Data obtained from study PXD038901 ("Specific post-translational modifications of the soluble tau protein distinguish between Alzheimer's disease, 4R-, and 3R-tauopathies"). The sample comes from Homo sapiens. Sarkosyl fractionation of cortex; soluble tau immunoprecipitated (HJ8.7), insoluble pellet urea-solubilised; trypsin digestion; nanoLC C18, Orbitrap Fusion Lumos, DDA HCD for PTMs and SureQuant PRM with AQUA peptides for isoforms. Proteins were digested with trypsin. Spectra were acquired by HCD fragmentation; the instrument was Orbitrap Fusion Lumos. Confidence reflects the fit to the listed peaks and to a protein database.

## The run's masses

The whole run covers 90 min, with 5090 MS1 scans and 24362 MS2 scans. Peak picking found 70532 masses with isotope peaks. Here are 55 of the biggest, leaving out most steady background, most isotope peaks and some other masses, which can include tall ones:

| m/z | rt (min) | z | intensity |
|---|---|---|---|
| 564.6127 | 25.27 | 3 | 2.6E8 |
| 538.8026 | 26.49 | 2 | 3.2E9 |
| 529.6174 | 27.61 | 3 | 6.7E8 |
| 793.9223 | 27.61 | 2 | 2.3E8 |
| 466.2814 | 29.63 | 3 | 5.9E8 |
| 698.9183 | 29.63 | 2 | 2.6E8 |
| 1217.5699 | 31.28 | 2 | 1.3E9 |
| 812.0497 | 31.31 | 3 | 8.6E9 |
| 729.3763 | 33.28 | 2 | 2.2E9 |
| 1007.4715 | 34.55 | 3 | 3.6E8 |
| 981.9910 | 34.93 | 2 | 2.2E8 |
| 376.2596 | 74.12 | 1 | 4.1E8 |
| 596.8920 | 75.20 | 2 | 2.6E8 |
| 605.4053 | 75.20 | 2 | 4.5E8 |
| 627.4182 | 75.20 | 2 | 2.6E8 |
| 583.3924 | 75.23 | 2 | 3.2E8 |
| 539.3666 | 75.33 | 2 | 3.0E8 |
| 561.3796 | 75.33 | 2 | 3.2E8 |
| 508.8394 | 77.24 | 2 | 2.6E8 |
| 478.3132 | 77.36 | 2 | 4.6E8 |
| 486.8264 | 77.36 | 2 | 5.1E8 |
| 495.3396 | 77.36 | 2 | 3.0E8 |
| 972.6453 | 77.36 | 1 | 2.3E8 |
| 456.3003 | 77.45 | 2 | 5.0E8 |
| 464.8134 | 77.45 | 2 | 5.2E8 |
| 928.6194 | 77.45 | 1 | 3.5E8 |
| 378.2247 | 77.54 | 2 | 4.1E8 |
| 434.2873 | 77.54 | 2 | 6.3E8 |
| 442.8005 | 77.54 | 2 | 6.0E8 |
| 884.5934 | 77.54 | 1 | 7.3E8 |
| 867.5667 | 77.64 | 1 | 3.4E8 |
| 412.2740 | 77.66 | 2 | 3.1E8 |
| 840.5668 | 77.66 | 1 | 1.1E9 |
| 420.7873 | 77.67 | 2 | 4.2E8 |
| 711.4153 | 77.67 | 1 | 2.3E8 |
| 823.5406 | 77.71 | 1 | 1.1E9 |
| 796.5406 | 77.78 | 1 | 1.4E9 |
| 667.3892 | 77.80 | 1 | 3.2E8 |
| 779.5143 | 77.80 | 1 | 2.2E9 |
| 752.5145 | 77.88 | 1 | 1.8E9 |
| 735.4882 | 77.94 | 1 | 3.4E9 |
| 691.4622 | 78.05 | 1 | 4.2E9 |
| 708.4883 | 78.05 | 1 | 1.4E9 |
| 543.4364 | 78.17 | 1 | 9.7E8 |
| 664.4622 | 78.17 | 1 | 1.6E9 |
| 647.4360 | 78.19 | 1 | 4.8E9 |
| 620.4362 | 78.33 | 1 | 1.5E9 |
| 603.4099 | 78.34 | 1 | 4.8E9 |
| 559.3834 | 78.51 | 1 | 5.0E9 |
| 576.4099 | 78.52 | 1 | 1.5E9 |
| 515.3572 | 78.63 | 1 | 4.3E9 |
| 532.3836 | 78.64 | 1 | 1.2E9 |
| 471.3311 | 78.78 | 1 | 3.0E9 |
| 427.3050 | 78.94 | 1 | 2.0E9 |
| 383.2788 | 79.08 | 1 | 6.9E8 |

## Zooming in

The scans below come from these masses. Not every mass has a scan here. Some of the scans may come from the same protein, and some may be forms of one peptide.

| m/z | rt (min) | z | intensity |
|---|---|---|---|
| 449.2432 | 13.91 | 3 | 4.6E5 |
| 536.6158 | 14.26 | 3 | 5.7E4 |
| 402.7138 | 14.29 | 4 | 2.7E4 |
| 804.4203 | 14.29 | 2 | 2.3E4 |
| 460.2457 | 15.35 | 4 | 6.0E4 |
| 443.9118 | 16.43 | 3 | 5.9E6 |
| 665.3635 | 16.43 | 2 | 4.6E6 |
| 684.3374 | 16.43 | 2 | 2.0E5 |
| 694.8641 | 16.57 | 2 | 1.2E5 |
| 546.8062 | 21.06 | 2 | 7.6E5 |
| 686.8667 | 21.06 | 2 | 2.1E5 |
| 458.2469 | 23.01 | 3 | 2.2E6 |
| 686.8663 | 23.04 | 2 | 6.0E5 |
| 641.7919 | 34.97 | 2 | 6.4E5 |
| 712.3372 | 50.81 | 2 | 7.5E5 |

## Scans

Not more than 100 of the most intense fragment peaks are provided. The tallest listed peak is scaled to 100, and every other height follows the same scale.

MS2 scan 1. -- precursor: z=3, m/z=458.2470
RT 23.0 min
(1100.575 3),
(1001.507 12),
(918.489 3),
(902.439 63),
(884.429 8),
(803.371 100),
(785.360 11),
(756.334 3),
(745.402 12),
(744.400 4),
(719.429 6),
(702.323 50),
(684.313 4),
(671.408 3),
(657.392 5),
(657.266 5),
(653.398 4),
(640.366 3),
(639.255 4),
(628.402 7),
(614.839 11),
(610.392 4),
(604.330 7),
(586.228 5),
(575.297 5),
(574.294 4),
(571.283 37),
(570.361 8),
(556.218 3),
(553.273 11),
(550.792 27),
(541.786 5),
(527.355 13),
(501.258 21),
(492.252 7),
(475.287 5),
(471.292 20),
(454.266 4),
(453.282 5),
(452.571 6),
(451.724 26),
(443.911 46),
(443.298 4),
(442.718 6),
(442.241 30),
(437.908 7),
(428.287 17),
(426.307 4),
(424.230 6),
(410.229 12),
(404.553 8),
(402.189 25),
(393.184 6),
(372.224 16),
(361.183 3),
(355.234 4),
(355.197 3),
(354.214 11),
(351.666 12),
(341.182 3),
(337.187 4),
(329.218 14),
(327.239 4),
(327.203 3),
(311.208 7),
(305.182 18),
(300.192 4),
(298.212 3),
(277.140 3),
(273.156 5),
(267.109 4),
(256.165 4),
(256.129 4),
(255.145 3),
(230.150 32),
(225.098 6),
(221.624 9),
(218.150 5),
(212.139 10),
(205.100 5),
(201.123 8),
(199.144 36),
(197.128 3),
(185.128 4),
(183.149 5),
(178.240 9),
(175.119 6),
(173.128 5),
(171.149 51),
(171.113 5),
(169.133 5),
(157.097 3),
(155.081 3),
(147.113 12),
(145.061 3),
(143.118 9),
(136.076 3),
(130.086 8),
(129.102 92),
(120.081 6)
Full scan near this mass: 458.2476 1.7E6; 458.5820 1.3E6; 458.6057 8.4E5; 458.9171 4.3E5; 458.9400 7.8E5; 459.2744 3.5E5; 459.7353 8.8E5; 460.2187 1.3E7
Matches:
- [Carbamyl]-TKVVVTMEHSAK (confidence 85%)
- another sequence or form (confidence 15%)
From: Succinyl-CoA:3-ketoacid coenzyme A transferase 1, mitochondrial (OXCT1, P55809)
Explained peaks: 129.102 y1-H2O | 130.086 y1-NH3 | 145.061 b1 | 147.113 y1 | 171.149 internal VV-CO | 199.144 internal VV | 201.123 y2-NH3 | 218.150 y2 | 221.624 y4++ | 225.098 internal HS | 255.145 b2-H2O | 256.129 b2-NH3 | 267.109 internal EH | 273.156 b2 | 277.140 y5-H2O++ | 298.212 internal VVV | 300.192 internal VVT | 305.182 y3 | 327.203 b6-H2O++ | 327.239 internal KVV | 351.666 y6++ | 354.214 b3-H2O | 355.197 b3-NH3 | 372.224 b3 | 393.184 y7-H2O++ | 402.189 y7++ | 410.229 y11+++ | 424.230 y4-H2O | 426.307 internal KVVV | 442.241 y4 | 442.718 y8-H2O++ | 443.298 a4 | 451.724 y8++ | 452.571 parent-NH3+++ | 453.282 b4-H2O | 454.266 b4-NH3 | 471.292 b4 | 492.252 y9-H2O++ | 501.258 y9++ | 541.786 y10-H2O++ | 550.792 y10++ | 553.273 y5-H2O | 570.361 b5 | 571.283 y5 | 614.839 y11++ | 653.398 b6-H2O | 671.408 b6 | 684.313 y6-H2O | 702.323 y6 | 785.360 y7-H2O | 803.371 y7 | 884.429 y8-H2O | 902.439 y8 | 1001.507 y9 | 1100.575 y10

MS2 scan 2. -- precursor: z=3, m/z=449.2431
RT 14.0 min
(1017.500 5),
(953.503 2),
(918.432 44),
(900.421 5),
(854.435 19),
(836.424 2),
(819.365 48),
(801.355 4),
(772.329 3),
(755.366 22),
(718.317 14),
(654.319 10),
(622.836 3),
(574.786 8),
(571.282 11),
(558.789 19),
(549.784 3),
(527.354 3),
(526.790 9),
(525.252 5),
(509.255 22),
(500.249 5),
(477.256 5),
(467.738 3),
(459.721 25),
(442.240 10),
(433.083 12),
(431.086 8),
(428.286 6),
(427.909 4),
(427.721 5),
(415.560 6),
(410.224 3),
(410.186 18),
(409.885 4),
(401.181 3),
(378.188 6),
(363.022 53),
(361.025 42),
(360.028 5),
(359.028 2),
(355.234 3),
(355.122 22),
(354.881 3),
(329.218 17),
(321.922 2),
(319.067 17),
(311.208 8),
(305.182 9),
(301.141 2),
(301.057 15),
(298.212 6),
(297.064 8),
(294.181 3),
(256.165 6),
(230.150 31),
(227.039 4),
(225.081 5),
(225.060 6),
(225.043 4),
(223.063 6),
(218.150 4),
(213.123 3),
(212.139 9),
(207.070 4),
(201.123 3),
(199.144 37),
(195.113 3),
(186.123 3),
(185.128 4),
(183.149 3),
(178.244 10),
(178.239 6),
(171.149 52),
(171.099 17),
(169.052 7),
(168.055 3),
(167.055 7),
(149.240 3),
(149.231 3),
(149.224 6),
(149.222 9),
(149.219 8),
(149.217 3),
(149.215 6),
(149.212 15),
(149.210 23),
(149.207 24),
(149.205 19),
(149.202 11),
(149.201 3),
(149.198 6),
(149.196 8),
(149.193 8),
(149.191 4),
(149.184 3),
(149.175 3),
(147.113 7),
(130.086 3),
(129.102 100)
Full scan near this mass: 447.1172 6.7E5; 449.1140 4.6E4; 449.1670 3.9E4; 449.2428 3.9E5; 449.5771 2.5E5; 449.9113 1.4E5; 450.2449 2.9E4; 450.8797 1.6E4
Against scan 1, this peptide measures about 27.01 Da lighter. The peaks in common include scan 1's y1, y2, y3, y4 and y5.
Matches:
- TKVVVTM[Oxidation]EHSAK (confidence 99%)
From: Succinyl-CoA:3-ketoacid coenzyme A transferase 1, mitochondrial (OXCT1, P55809)
Explained peaks: 129.102 y1-H2O | 130.086 y1-NH3 | 147.113 y1 | 201.123 y2-NH3 | 212.139 b2-H2O | 213.123 b2-NH3 | 218.150 y2 | 230.150 b2 | 298.212 internal VVV | 305.182 y3 | 311.208 b3-H2O | 329.218 b3 | 378.188 y7-CH4SO++ | 401.181 y7-H2O++ | 410.186 y7++ | 415.560 y11+++ | 427.721 y8-CH4SO++ | 427.909 parent-CH4SO+++ | 428.286 b4 | 442.240 y4 | 459.721 y8++ | 477.256 y9-CH4SO++ | 500.249 y9-H2O++ | 509.255 y9++ | 526.790 y10-CH4SO++ | 527.354 b5 | 549.784 y10-H2O++ | 558.789 y10++ | 571.282 y5 | 622.836 y11++ | 654.319 y6-CH4SO | 718.317 y6 | 755.366 y7-CH4SO | 801.355 y7-H2O | 819.365 y7 | 854.435 y8-CH4SO | 900.421 y8-H2O | 918.432 y8 | 953.503 y9-CH4SO | 1017.500 y9

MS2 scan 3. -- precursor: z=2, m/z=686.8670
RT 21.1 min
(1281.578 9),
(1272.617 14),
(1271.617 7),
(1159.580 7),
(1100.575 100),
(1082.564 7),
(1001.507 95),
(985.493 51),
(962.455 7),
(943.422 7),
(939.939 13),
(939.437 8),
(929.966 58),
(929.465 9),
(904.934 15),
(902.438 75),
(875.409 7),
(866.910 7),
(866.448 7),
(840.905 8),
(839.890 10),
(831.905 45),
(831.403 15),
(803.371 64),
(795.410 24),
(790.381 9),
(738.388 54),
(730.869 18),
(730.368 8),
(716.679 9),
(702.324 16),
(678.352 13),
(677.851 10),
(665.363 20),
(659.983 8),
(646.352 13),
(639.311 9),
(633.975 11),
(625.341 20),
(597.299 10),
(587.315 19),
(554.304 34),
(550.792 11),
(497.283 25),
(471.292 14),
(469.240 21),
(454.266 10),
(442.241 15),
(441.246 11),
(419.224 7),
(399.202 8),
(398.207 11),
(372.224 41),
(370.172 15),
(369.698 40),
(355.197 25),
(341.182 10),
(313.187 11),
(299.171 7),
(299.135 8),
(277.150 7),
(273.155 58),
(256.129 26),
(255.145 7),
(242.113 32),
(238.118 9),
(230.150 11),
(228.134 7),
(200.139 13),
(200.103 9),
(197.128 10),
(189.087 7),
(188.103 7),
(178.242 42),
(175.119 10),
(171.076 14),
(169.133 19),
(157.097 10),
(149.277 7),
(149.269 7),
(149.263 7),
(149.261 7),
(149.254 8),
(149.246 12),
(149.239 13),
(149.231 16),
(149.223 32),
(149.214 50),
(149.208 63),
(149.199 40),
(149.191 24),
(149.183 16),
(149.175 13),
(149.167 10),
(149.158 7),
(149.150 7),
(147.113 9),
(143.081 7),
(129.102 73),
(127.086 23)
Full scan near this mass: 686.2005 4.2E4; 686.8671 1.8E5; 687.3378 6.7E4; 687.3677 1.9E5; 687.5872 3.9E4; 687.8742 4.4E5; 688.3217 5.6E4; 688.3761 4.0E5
Same neutral mass as scan 1, at another charge, but 2 min earlier. A modification may sit on another residue here, which would move the fragments between the two sites. The peaks in common include scan 1's y1, y4, y6, y7, y8, y9, y10 and y10++.
Matches:
- TK[Carbamyl]VVVTMEHSAK (confidence 50%)
- [Carbamyl]-TKVVVTMEHSAK (confidence 35%)
These differ only in where the modification sits.
From: Succinyl-CoA:3-ketoacid coenzyme A transferase 1, mitochondrial (OXCT1, P55809)
Explained peaks (first sequence): 129.102 y1-H2O | 147.113 y1 | 200.139 y2-H2O | 255.145 b2-H2O | 256.129 b2-NH3 | 273.155 b2 | 355.197 b3-NH3 | 372.224 b3 | 442.241 y4 | 454.266 b4-NH3 | 471.292 b4 | 550.792 y10++ | 678.352 parent-NH3++ | 702.324 y6 | 803.371 y7 | 902.438 y8 | 1001.507 y9 | 1082.564 y10-H2O | 1100.575 y10

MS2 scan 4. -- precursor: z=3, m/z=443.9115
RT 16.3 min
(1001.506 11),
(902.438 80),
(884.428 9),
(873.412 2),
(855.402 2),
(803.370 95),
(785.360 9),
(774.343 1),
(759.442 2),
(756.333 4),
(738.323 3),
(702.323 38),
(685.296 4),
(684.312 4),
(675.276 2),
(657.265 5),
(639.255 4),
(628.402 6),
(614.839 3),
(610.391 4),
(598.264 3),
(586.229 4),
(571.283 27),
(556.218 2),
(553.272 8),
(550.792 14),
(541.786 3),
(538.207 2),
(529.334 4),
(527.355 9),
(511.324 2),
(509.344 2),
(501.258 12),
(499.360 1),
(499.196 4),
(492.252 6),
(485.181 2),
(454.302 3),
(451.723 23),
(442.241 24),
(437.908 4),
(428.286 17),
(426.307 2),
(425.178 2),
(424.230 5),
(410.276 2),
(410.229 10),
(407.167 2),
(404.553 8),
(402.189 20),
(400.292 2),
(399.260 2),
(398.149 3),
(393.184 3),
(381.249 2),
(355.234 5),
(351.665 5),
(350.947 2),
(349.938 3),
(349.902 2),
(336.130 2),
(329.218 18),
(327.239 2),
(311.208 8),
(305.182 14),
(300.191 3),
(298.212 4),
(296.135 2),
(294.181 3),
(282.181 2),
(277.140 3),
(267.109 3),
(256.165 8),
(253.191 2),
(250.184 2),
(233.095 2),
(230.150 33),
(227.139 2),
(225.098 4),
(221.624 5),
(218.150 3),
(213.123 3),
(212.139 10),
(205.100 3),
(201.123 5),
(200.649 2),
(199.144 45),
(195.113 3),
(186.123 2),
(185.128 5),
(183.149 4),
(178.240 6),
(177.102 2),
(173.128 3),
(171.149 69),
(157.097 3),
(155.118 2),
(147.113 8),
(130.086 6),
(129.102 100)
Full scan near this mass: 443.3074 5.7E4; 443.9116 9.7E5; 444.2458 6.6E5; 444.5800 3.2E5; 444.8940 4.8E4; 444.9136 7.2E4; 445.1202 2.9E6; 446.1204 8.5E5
Against scan 2, this peptide measures about 15.99 Da lighter. Recurring here: that scan's b3, b4, b5, y1, y2, y3, y4 and y5. Shifted by that mass, divided by the ion's charge: scan 2's y6 to 702.323, y7 to 803.370, y7++ to 402.189, y8 to 902.438, y8++ to 451.723.
Matches:
- TKVVVTMEHSAK (confidence 99%)
From: Succinyl-CoA:3-ketoacid coenzyme A transferase 1, mitochondrial (OXCT1, P55809)
Explained peaks: 129.102 y1-H2O | 130.086 y1-NH3 | 147.113 y1 | 171.149 internal VV-CO | 199.144 internal VV | 201.123 y2-NH3 | 205.100 internal TM-CO | 212.139 b2-H2O | 213.123 b2-NH3 | 218.150 y2 | 221.624 y4++ | 225.098 internal HS | 230.150 b2 | 233.095 internal TM | 267.109 internal EH | 277.140 y5-H2O++ | 282.181 internal VVT-H2O | 296.135 internal HSA | 298.212 internal VVV | 300.191 internal VVT | 305.182 y3 | 311.208 b3-H2O | 327.239 internal KVV | 329.218 b3 | 351.665 y6++ | 393.184 y7-H2O++ | 398.149 internal MEH | 399.260 internal VVVT | 400.292 a4 | 402.189 y7++ | 410.229 y11+++ | 410.276 b4-H2O | 424.230 y4-H2O | 425.178 internal EHSA | 426.307 internal KVVV | 428.286 b4 | 437.908 parent-H2O+++ | 442.241 y4 | 451.723 y8++ | 485.181 internal MEHS | 492.252 y9-H2O++ | 499.196 internal TMEH | 499.360 a5 | 501.258 y9++ | 509.344 b5-H2O | 527.355 b5 | 541.786 y10-H2O++ | 550.792 y10++ | 553.272 y5-H2O | 571.283 y5 | 610.391 b6-H2O | 614.839 y11++ | 628.402 b6 | 684.312 y6-H2O | 685.296 y6-NH3 | 702.323 y6 | 759.442 b7 | 785.360 y7-H2O | 803.370 y7 | 884.428 y8-H2O | 902.438 y8 | 1001.506 y9

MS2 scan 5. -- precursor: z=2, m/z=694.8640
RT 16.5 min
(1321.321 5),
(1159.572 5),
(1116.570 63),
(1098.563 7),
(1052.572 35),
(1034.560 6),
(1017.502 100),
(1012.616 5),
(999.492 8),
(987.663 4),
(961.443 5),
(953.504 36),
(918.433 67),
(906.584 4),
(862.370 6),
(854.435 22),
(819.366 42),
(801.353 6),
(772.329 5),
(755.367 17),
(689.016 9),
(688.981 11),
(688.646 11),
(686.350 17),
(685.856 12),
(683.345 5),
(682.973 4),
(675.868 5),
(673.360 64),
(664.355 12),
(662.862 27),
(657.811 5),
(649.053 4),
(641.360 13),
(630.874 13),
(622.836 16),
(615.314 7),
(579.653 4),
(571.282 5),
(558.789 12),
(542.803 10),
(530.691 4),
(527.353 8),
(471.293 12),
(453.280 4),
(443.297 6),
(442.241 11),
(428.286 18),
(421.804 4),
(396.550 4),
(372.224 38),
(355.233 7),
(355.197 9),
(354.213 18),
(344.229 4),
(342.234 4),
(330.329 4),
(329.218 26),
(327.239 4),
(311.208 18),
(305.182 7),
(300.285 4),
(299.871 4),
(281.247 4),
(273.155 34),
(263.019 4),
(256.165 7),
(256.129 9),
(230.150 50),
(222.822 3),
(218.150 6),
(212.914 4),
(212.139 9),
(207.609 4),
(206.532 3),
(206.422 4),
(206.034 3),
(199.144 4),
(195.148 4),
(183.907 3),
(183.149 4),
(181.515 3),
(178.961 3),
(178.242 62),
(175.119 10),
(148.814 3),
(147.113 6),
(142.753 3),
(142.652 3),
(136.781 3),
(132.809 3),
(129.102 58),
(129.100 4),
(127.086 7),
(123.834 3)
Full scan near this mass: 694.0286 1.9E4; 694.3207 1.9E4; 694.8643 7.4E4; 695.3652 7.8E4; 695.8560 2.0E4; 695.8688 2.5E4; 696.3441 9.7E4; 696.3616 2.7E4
Matches:
- [Carbamyl]-TKVVVTM[Oxidation]EHSAK (confidence 50%)
- TK[Carbamyl]VVVTM[Oxidation]EHSAK (confidence 15%)
- another sequence or form (confidence 35%)
These differ only in where the modification sits.
From: Succinyl-CoA:3-ketoacid coenzyme A transferase 1, mitochondrial (OXCT1, P55809), if the peptide is right
Explained peaks (first sequence): 129.102 y1-H2O | 147.113 y1 | 199.144 internal VV | 218.150 y2 | 256.129 b2-NH3 | 273.155 b2 | 305.182 y3 | 327.239 internal KVV | 344.229 a3 | 354.213 b3-H2O | 355.197 b3-NH3 | 372.224 b3 | 442.241 y4 | 443.297 a4 | 453.280 b4-H2O | 471.293 b4 | 558.789 y10++ | 571.282 y5 | 622.836 y11++ | 662.862 parent-CH4SO++ | 685.856 parent-H2O++ | 686.350 parent-NH3++ | 755.367 y7-CH4SO | 801.353 y7-H2O | 819.366 y7 | 854.435 y8-CH4SO | 918.433 y8 | 953.504 y9-CH4SO | 999.492 y9-H2O | 1017.502 y9 | 1052.572 y10-CH4SO | 1098.563 y10-H2O | 1116.570 y10

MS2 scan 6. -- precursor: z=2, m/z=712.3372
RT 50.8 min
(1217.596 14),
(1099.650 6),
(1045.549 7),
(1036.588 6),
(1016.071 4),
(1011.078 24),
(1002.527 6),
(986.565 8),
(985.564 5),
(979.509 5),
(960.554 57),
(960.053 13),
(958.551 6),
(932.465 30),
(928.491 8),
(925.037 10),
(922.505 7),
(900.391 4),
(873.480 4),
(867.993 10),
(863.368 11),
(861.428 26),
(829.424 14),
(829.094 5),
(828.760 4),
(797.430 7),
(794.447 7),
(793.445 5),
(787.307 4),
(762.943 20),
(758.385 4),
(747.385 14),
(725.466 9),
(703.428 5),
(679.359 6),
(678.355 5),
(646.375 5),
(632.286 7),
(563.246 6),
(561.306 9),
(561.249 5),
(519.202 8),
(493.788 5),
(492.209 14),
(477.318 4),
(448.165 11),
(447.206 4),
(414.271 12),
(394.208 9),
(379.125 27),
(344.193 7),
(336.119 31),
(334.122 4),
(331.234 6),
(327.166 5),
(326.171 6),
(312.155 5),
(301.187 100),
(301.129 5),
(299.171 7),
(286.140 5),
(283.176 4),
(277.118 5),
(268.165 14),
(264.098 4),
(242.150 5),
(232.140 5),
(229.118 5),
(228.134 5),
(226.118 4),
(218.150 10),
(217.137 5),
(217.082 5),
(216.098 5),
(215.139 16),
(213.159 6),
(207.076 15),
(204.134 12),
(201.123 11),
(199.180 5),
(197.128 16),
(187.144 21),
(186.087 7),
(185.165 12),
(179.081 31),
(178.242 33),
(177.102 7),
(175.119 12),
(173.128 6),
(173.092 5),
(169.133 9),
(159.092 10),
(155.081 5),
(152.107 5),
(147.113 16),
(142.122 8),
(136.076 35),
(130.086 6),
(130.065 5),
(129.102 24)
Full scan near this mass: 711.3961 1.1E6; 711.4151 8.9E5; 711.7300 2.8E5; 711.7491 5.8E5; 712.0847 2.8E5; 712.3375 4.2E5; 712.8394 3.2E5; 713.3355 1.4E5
Matches:
- [Carbamyl]-YGDLANWM[Oxidation]IPGK (confidence 85%)
- another sequence or form (confidence 15%)
From: Succinyl-CoA:3-ketoacid coenzyme A transferase 1, mitochondrial (OXCT1, P55809) (or a close relative)
Explained peaks: 129.102 y1-H2O | 130.086 y1-NH3 | 136.076 imm. Y | 147.113 y1 | 159.092 imm. W | 179.081 a1 | 204.134 y2 | 207.076 b1 | 264.098 b2 | 268.165 internal IPG | 283.176 y3-H2O | 286.140 internal GDL | 299.171 internal LAN | 301.187 y3 | 379.125 b3 | 414.271 y4 | 447.206 internal WM[Oxidation]I | 448.165 internal NWM[Oxidation] | 492.209 b4 | 519.202 internal ANWM[Oxidation] | 561.249 internal NWM[Oxidation]I | 561.306 y5 | 563.246 b5 | 747.385 y6 | 797.430 y7-CH4SO | 861.428 y7 | 863.368 b7 | 932.465 y8 | 1045.549 y9 | 1217.596 y11

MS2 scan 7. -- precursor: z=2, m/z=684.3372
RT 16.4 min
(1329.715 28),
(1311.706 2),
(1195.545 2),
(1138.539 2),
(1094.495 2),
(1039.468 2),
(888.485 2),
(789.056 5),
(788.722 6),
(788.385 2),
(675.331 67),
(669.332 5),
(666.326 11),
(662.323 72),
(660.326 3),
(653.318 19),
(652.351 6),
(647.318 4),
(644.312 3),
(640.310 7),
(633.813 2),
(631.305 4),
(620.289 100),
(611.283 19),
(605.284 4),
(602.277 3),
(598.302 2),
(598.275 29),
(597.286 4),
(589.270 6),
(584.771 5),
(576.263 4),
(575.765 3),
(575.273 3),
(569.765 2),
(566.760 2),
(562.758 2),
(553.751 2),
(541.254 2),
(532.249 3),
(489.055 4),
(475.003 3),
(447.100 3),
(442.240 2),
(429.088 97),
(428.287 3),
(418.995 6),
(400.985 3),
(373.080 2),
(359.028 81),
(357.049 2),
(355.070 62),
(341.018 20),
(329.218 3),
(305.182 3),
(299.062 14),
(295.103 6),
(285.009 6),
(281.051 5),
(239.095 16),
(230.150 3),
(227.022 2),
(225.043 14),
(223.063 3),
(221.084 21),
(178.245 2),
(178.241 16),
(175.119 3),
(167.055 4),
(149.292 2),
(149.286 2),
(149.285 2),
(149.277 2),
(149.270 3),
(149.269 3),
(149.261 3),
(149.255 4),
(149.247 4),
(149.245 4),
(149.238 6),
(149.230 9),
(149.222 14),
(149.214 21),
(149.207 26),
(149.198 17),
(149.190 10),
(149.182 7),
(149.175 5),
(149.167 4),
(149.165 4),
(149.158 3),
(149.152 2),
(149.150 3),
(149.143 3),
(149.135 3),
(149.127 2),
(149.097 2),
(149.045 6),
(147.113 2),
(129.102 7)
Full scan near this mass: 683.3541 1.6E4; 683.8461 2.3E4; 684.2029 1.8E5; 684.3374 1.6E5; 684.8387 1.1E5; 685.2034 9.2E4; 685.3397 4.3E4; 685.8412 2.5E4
Matches:
- TKVVVTMEHSAK with a calcium ion in place of two protons (+37.947 Da); the site is not settled (confidence 35%)
- another sequence or form (confidence 65%)
From: Succinyl-CoA:3-ketoacid coenzyme A transferase 1, mitochondrial (OXCT1, P55809), if the peptide is right
Explained peaks: 129.102 y1-H2O | 147.113 y1 | 230.150 b2 | 305.182 y3 | 329.218 b3 | 428.287 b4 | 442.240 y4 | 532.249 b9++ | 566.760 b10-H2O++ | 569.765 y10++ | 575.765 b10++ | 576.263 b10++ M+1 | 602.277 b11-H2O++ | 611.283 b11++ | 633.813 y11++ | 675.331 parent-H2O++

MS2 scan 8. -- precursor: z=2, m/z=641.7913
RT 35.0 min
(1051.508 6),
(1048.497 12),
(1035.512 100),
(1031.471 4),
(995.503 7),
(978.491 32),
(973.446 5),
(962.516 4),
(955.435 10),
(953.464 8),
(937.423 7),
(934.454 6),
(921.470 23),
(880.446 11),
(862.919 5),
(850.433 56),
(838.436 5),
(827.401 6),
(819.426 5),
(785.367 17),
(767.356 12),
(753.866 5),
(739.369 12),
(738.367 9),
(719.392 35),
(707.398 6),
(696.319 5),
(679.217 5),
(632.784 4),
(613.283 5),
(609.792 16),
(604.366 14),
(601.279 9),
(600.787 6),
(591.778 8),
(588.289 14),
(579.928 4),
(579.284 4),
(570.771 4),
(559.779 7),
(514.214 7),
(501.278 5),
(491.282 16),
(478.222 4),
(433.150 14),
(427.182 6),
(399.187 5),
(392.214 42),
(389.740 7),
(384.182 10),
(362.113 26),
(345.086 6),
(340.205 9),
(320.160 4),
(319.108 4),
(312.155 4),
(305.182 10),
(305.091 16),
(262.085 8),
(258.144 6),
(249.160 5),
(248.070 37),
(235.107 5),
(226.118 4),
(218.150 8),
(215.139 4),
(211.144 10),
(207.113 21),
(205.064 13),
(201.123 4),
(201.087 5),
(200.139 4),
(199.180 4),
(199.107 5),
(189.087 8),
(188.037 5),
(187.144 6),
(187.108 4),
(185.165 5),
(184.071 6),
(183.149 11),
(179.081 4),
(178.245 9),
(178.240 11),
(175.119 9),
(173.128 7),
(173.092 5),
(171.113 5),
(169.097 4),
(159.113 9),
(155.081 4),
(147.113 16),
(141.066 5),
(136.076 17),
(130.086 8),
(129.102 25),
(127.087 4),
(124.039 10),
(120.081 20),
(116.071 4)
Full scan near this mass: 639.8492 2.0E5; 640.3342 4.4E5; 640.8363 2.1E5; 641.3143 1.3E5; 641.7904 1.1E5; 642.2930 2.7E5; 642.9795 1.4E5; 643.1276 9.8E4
Matches:
- [Carbamyl]-GM[Oxidation]GGAMDLVSSAK (confidence 90%)
From: Succinyl-CoA:3-ketoacid coenzyme A transferase 1, mitochondrial (OXCT1, P55809)
Explained peaks: 129.102 y1-H2O | 130.086 y1-NH3 | 147.113 y1 | 159.113 internal VS-CO | 169.097 internal VS-H2O | 184.071 b2-CH4SO | 187.108 internal VS | 200.139 y2-H2O | 201.123 y2-NH3 | 205.064 internal M[Oxidation]G | 218.150 y2 | 248.070 b2 | 262.085 internal M[Oxidation]GG | 305.091 b3 | 305.182 y3 | 362.113 b4 | 392.214 y4 | 433.150 b5 | 491.282 y5 | 559.779 y12-CH4SO++ | 591.778 y12++ | 604.366 y6 | 609.792 parent-CH4SO++ | 632.784 parent-H2O++ | 679.217 b7 | 719.392 y7 | 850.433 y8 | 921.470 y9 | 978.491 y10 | 1035.512 y11

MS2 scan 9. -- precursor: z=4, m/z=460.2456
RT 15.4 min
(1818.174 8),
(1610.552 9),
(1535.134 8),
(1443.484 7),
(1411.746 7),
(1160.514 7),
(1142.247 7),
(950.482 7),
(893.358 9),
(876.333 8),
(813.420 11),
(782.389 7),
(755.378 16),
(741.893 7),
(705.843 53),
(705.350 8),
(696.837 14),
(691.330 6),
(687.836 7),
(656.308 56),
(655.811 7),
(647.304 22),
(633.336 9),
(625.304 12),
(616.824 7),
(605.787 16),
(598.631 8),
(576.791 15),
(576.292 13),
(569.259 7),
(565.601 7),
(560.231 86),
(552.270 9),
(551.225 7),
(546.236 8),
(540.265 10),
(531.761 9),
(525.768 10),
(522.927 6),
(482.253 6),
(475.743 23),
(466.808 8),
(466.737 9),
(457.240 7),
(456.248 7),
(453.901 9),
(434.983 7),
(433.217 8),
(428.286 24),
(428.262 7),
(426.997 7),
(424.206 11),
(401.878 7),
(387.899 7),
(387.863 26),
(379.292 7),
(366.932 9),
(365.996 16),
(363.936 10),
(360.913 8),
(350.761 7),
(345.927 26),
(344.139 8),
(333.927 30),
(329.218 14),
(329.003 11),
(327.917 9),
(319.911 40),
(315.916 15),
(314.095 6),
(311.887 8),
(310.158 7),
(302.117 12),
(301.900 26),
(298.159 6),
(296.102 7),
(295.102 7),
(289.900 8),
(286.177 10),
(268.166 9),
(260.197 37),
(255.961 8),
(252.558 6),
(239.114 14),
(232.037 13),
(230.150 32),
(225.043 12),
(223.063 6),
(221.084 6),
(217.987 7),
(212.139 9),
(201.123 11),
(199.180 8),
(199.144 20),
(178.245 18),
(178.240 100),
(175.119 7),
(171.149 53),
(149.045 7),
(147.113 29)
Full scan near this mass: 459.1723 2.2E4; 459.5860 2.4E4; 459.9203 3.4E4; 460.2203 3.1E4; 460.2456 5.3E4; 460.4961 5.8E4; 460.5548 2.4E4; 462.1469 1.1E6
Relative to scan 4, the neutral mass is about 508.24 Da heavier. Recurring here: that scan's b2, b3, b4 and y1. Moved by the same mass, divided by the ion's charge: scan 4's y3 to 813.420 (y8 here), y4 to 950.482 (y9 here), y4++ to 475.743 (y9++ here), y6++ to 605.787 (y11++ here), y7++ to 656.308 (y12++ here).
Matches:
- TKVVVTMEHSAKGN[Deamidated]AHK (confidence 80%)
- another sequence or form (confidence 20%)
From: Succinyl-CoA:3-ketoacid coenzyme A transferase 1, mitochondrial (OXCT1, P55809), if the peptide is right
Explained peaks: 147.113 y1 | 212.139 b2-H2O | 230.150 b2 | 329.218 b3 | 428.286 b4 | 434.983 y16++++ | 466.737 y9-H2O++ | 475.743 y9++ | 540.265 y10++ | 605.787 y11++ | 647.304 y12-H2O++ | 656.308 y12++ | 696.837 y13-H2O++ | 705.843 y13++ | 755.378 y14++ | 813.420 y8 | 950.482 y9

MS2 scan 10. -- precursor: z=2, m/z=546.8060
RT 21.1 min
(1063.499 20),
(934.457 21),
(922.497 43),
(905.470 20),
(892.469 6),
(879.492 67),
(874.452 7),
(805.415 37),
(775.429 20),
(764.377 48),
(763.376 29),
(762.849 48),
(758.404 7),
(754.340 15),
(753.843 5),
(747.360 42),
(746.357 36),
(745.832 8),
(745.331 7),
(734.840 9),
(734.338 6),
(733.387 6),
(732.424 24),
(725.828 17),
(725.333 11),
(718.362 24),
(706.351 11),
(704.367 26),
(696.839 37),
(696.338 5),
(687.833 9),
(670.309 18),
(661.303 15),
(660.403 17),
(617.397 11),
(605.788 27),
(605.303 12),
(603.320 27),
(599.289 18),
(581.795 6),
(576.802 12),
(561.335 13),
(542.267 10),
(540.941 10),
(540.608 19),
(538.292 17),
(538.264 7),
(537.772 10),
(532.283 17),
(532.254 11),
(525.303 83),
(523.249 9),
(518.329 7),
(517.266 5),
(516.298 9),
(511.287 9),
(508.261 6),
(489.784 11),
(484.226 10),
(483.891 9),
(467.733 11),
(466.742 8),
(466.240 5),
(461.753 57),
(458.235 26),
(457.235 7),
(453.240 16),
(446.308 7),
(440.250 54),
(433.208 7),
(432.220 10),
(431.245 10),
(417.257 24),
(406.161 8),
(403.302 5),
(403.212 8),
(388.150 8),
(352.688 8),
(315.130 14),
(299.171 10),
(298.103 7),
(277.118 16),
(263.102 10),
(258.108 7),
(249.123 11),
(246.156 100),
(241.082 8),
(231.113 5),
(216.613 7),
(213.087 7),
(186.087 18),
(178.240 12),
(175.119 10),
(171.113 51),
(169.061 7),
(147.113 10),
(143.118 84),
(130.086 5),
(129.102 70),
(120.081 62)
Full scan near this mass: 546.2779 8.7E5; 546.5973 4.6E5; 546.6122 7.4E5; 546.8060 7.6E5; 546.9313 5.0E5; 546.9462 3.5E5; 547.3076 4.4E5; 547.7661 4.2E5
Matches:
- AVFDVDK[Carbamyl]KK (confidence 45%)
- AVFDVDKK[Carbamyl]K (confidence 40%)
These differ only in where the modification sits.
From: Succinyl-CoA:3-ketoacid coenzyme A transferase 1, mitochondrial (OXCT1, P55809)
Explained peaks (first sequence): 120.081 imm. F | 129.102 y1-H2O | 130.086 y1-NH3 | 143.118 a2 | 147.113 y1 | 171.113 b2 | 433.208 b4 | 446.308 y3 | 453.240 y7-NH3++ | 461.753 y7++ | 511.287 y8++ | 538.292 parent-NH3++ | 561.335 y4 | 660.403 y5 | 758.404 y6-NH3 | 775.429 y6 | 905.470 y7-NH3 | 922.497 y7

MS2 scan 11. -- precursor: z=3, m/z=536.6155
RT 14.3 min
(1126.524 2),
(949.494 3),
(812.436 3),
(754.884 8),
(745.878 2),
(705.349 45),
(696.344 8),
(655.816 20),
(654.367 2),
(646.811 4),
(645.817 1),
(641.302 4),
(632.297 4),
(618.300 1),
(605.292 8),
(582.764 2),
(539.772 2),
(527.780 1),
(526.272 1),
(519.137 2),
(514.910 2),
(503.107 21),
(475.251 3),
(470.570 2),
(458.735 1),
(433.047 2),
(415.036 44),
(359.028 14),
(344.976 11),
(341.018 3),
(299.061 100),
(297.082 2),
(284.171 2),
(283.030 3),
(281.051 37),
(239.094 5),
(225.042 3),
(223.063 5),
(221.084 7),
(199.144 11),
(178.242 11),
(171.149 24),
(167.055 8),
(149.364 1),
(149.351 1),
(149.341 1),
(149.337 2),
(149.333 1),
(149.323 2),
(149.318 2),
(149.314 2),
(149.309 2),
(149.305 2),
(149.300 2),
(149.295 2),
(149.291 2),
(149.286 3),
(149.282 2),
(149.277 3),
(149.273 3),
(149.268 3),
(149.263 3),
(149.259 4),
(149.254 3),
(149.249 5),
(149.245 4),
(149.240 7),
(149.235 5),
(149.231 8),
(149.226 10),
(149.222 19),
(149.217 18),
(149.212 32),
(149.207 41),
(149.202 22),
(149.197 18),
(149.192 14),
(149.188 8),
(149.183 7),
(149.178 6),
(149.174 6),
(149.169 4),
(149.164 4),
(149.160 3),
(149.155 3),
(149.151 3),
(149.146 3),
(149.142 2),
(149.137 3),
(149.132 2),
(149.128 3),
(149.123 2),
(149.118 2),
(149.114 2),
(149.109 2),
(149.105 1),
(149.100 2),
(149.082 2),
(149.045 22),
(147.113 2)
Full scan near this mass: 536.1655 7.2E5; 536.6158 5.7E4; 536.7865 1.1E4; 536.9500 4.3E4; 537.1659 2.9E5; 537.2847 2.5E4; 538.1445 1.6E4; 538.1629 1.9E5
Matches:
- VVVTMEHSAKGNAHK (confidence 99%)
From: Succinyl-CoA:3-ketoacid coenzyme A transferase 1, mitochondrial (OXCT1, P55809)
Explained peaks: 147.113 y1 | 171.149 a2 | 199.144 b2 | 284.171 y2 | 470.570 y13+++ | 475.251 y9++ | 526.272 y5 | 539.772 y10++ | 605.292 y11++ | 646.811 y12-H2O++ | 654.367 y6 | 655.816 y12++ | 696.344 y13-H2O++ | 705.349 y13++ | 745.878 y14-H2O++ | 754.884 y14++ | 812.436 y8 | 949.494 y9

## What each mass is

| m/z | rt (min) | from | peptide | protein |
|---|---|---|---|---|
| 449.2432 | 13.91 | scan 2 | TKVVVTM[Oxidation]EHSAK | OXCT1 |
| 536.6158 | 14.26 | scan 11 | VVVTMEHSAKGNAHK | OXCT1 |
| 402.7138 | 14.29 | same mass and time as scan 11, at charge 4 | VVVTMEHSAKGNAHK | OXCT1 |
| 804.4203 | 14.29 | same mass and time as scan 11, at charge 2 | VVVTMEHSAKGNAHK | OXCT1 |
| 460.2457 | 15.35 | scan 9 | TKVVVTMEHSAKGN[Deamidated]AHK (uncertain) | OXCT1, if the peptide is right |
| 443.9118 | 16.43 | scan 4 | TKVVVTMEHSAK | OXCT1 |
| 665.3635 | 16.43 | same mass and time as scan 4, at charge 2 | TKVVVTMEHSAK | OXCT1 |
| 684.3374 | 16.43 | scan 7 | TKVVVTMEHSAK plus a calcium ion in place of two protons (+37.947 Da), site not determined (only a guess) | OXCT1, if the peptide is right |
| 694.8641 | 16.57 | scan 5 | [Carbamyl]-TKVVVTM[Oxidation]EHSAK (only a guess) | OXCT1, if the peptide is right |
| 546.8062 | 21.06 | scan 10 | AVFDVDK[Carbamyl]KK (site uncertain) | OXCT1 |
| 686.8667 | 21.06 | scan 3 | TK[Carbamyl]VVVTMEHSAK (site uncertain) | OXCT1 |
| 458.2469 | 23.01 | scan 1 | [Carbamyl]-TKVVVTMEHSAK | OXCT1 |
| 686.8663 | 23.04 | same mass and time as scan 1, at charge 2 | [Carbamyl]-TKVVVTMEHSAK | OXCT1 |
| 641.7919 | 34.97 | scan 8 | [Carbamyl]-GM[Oxidation]GGAMDLVSSAK | OXCT1 |
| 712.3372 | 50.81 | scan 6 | [Carbamyl]-YGDLANWM[Oxidation]IPGK | OXCT1 (or a close relative) |

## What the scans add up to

- Scans 1, 2, 3, 4, 6, 8, 10 and 11: 5 peptides of Succinyl-CoA:3-ketoacid coenzyme A transferase 1, mitochondrial (OXCT1, P55809). These scans cover residues 407-418, 422-451 and 474-482 of its 520 residues. 1 of the peptides could also come from a close relative. Scans 5, 7 and 9 may belong here too.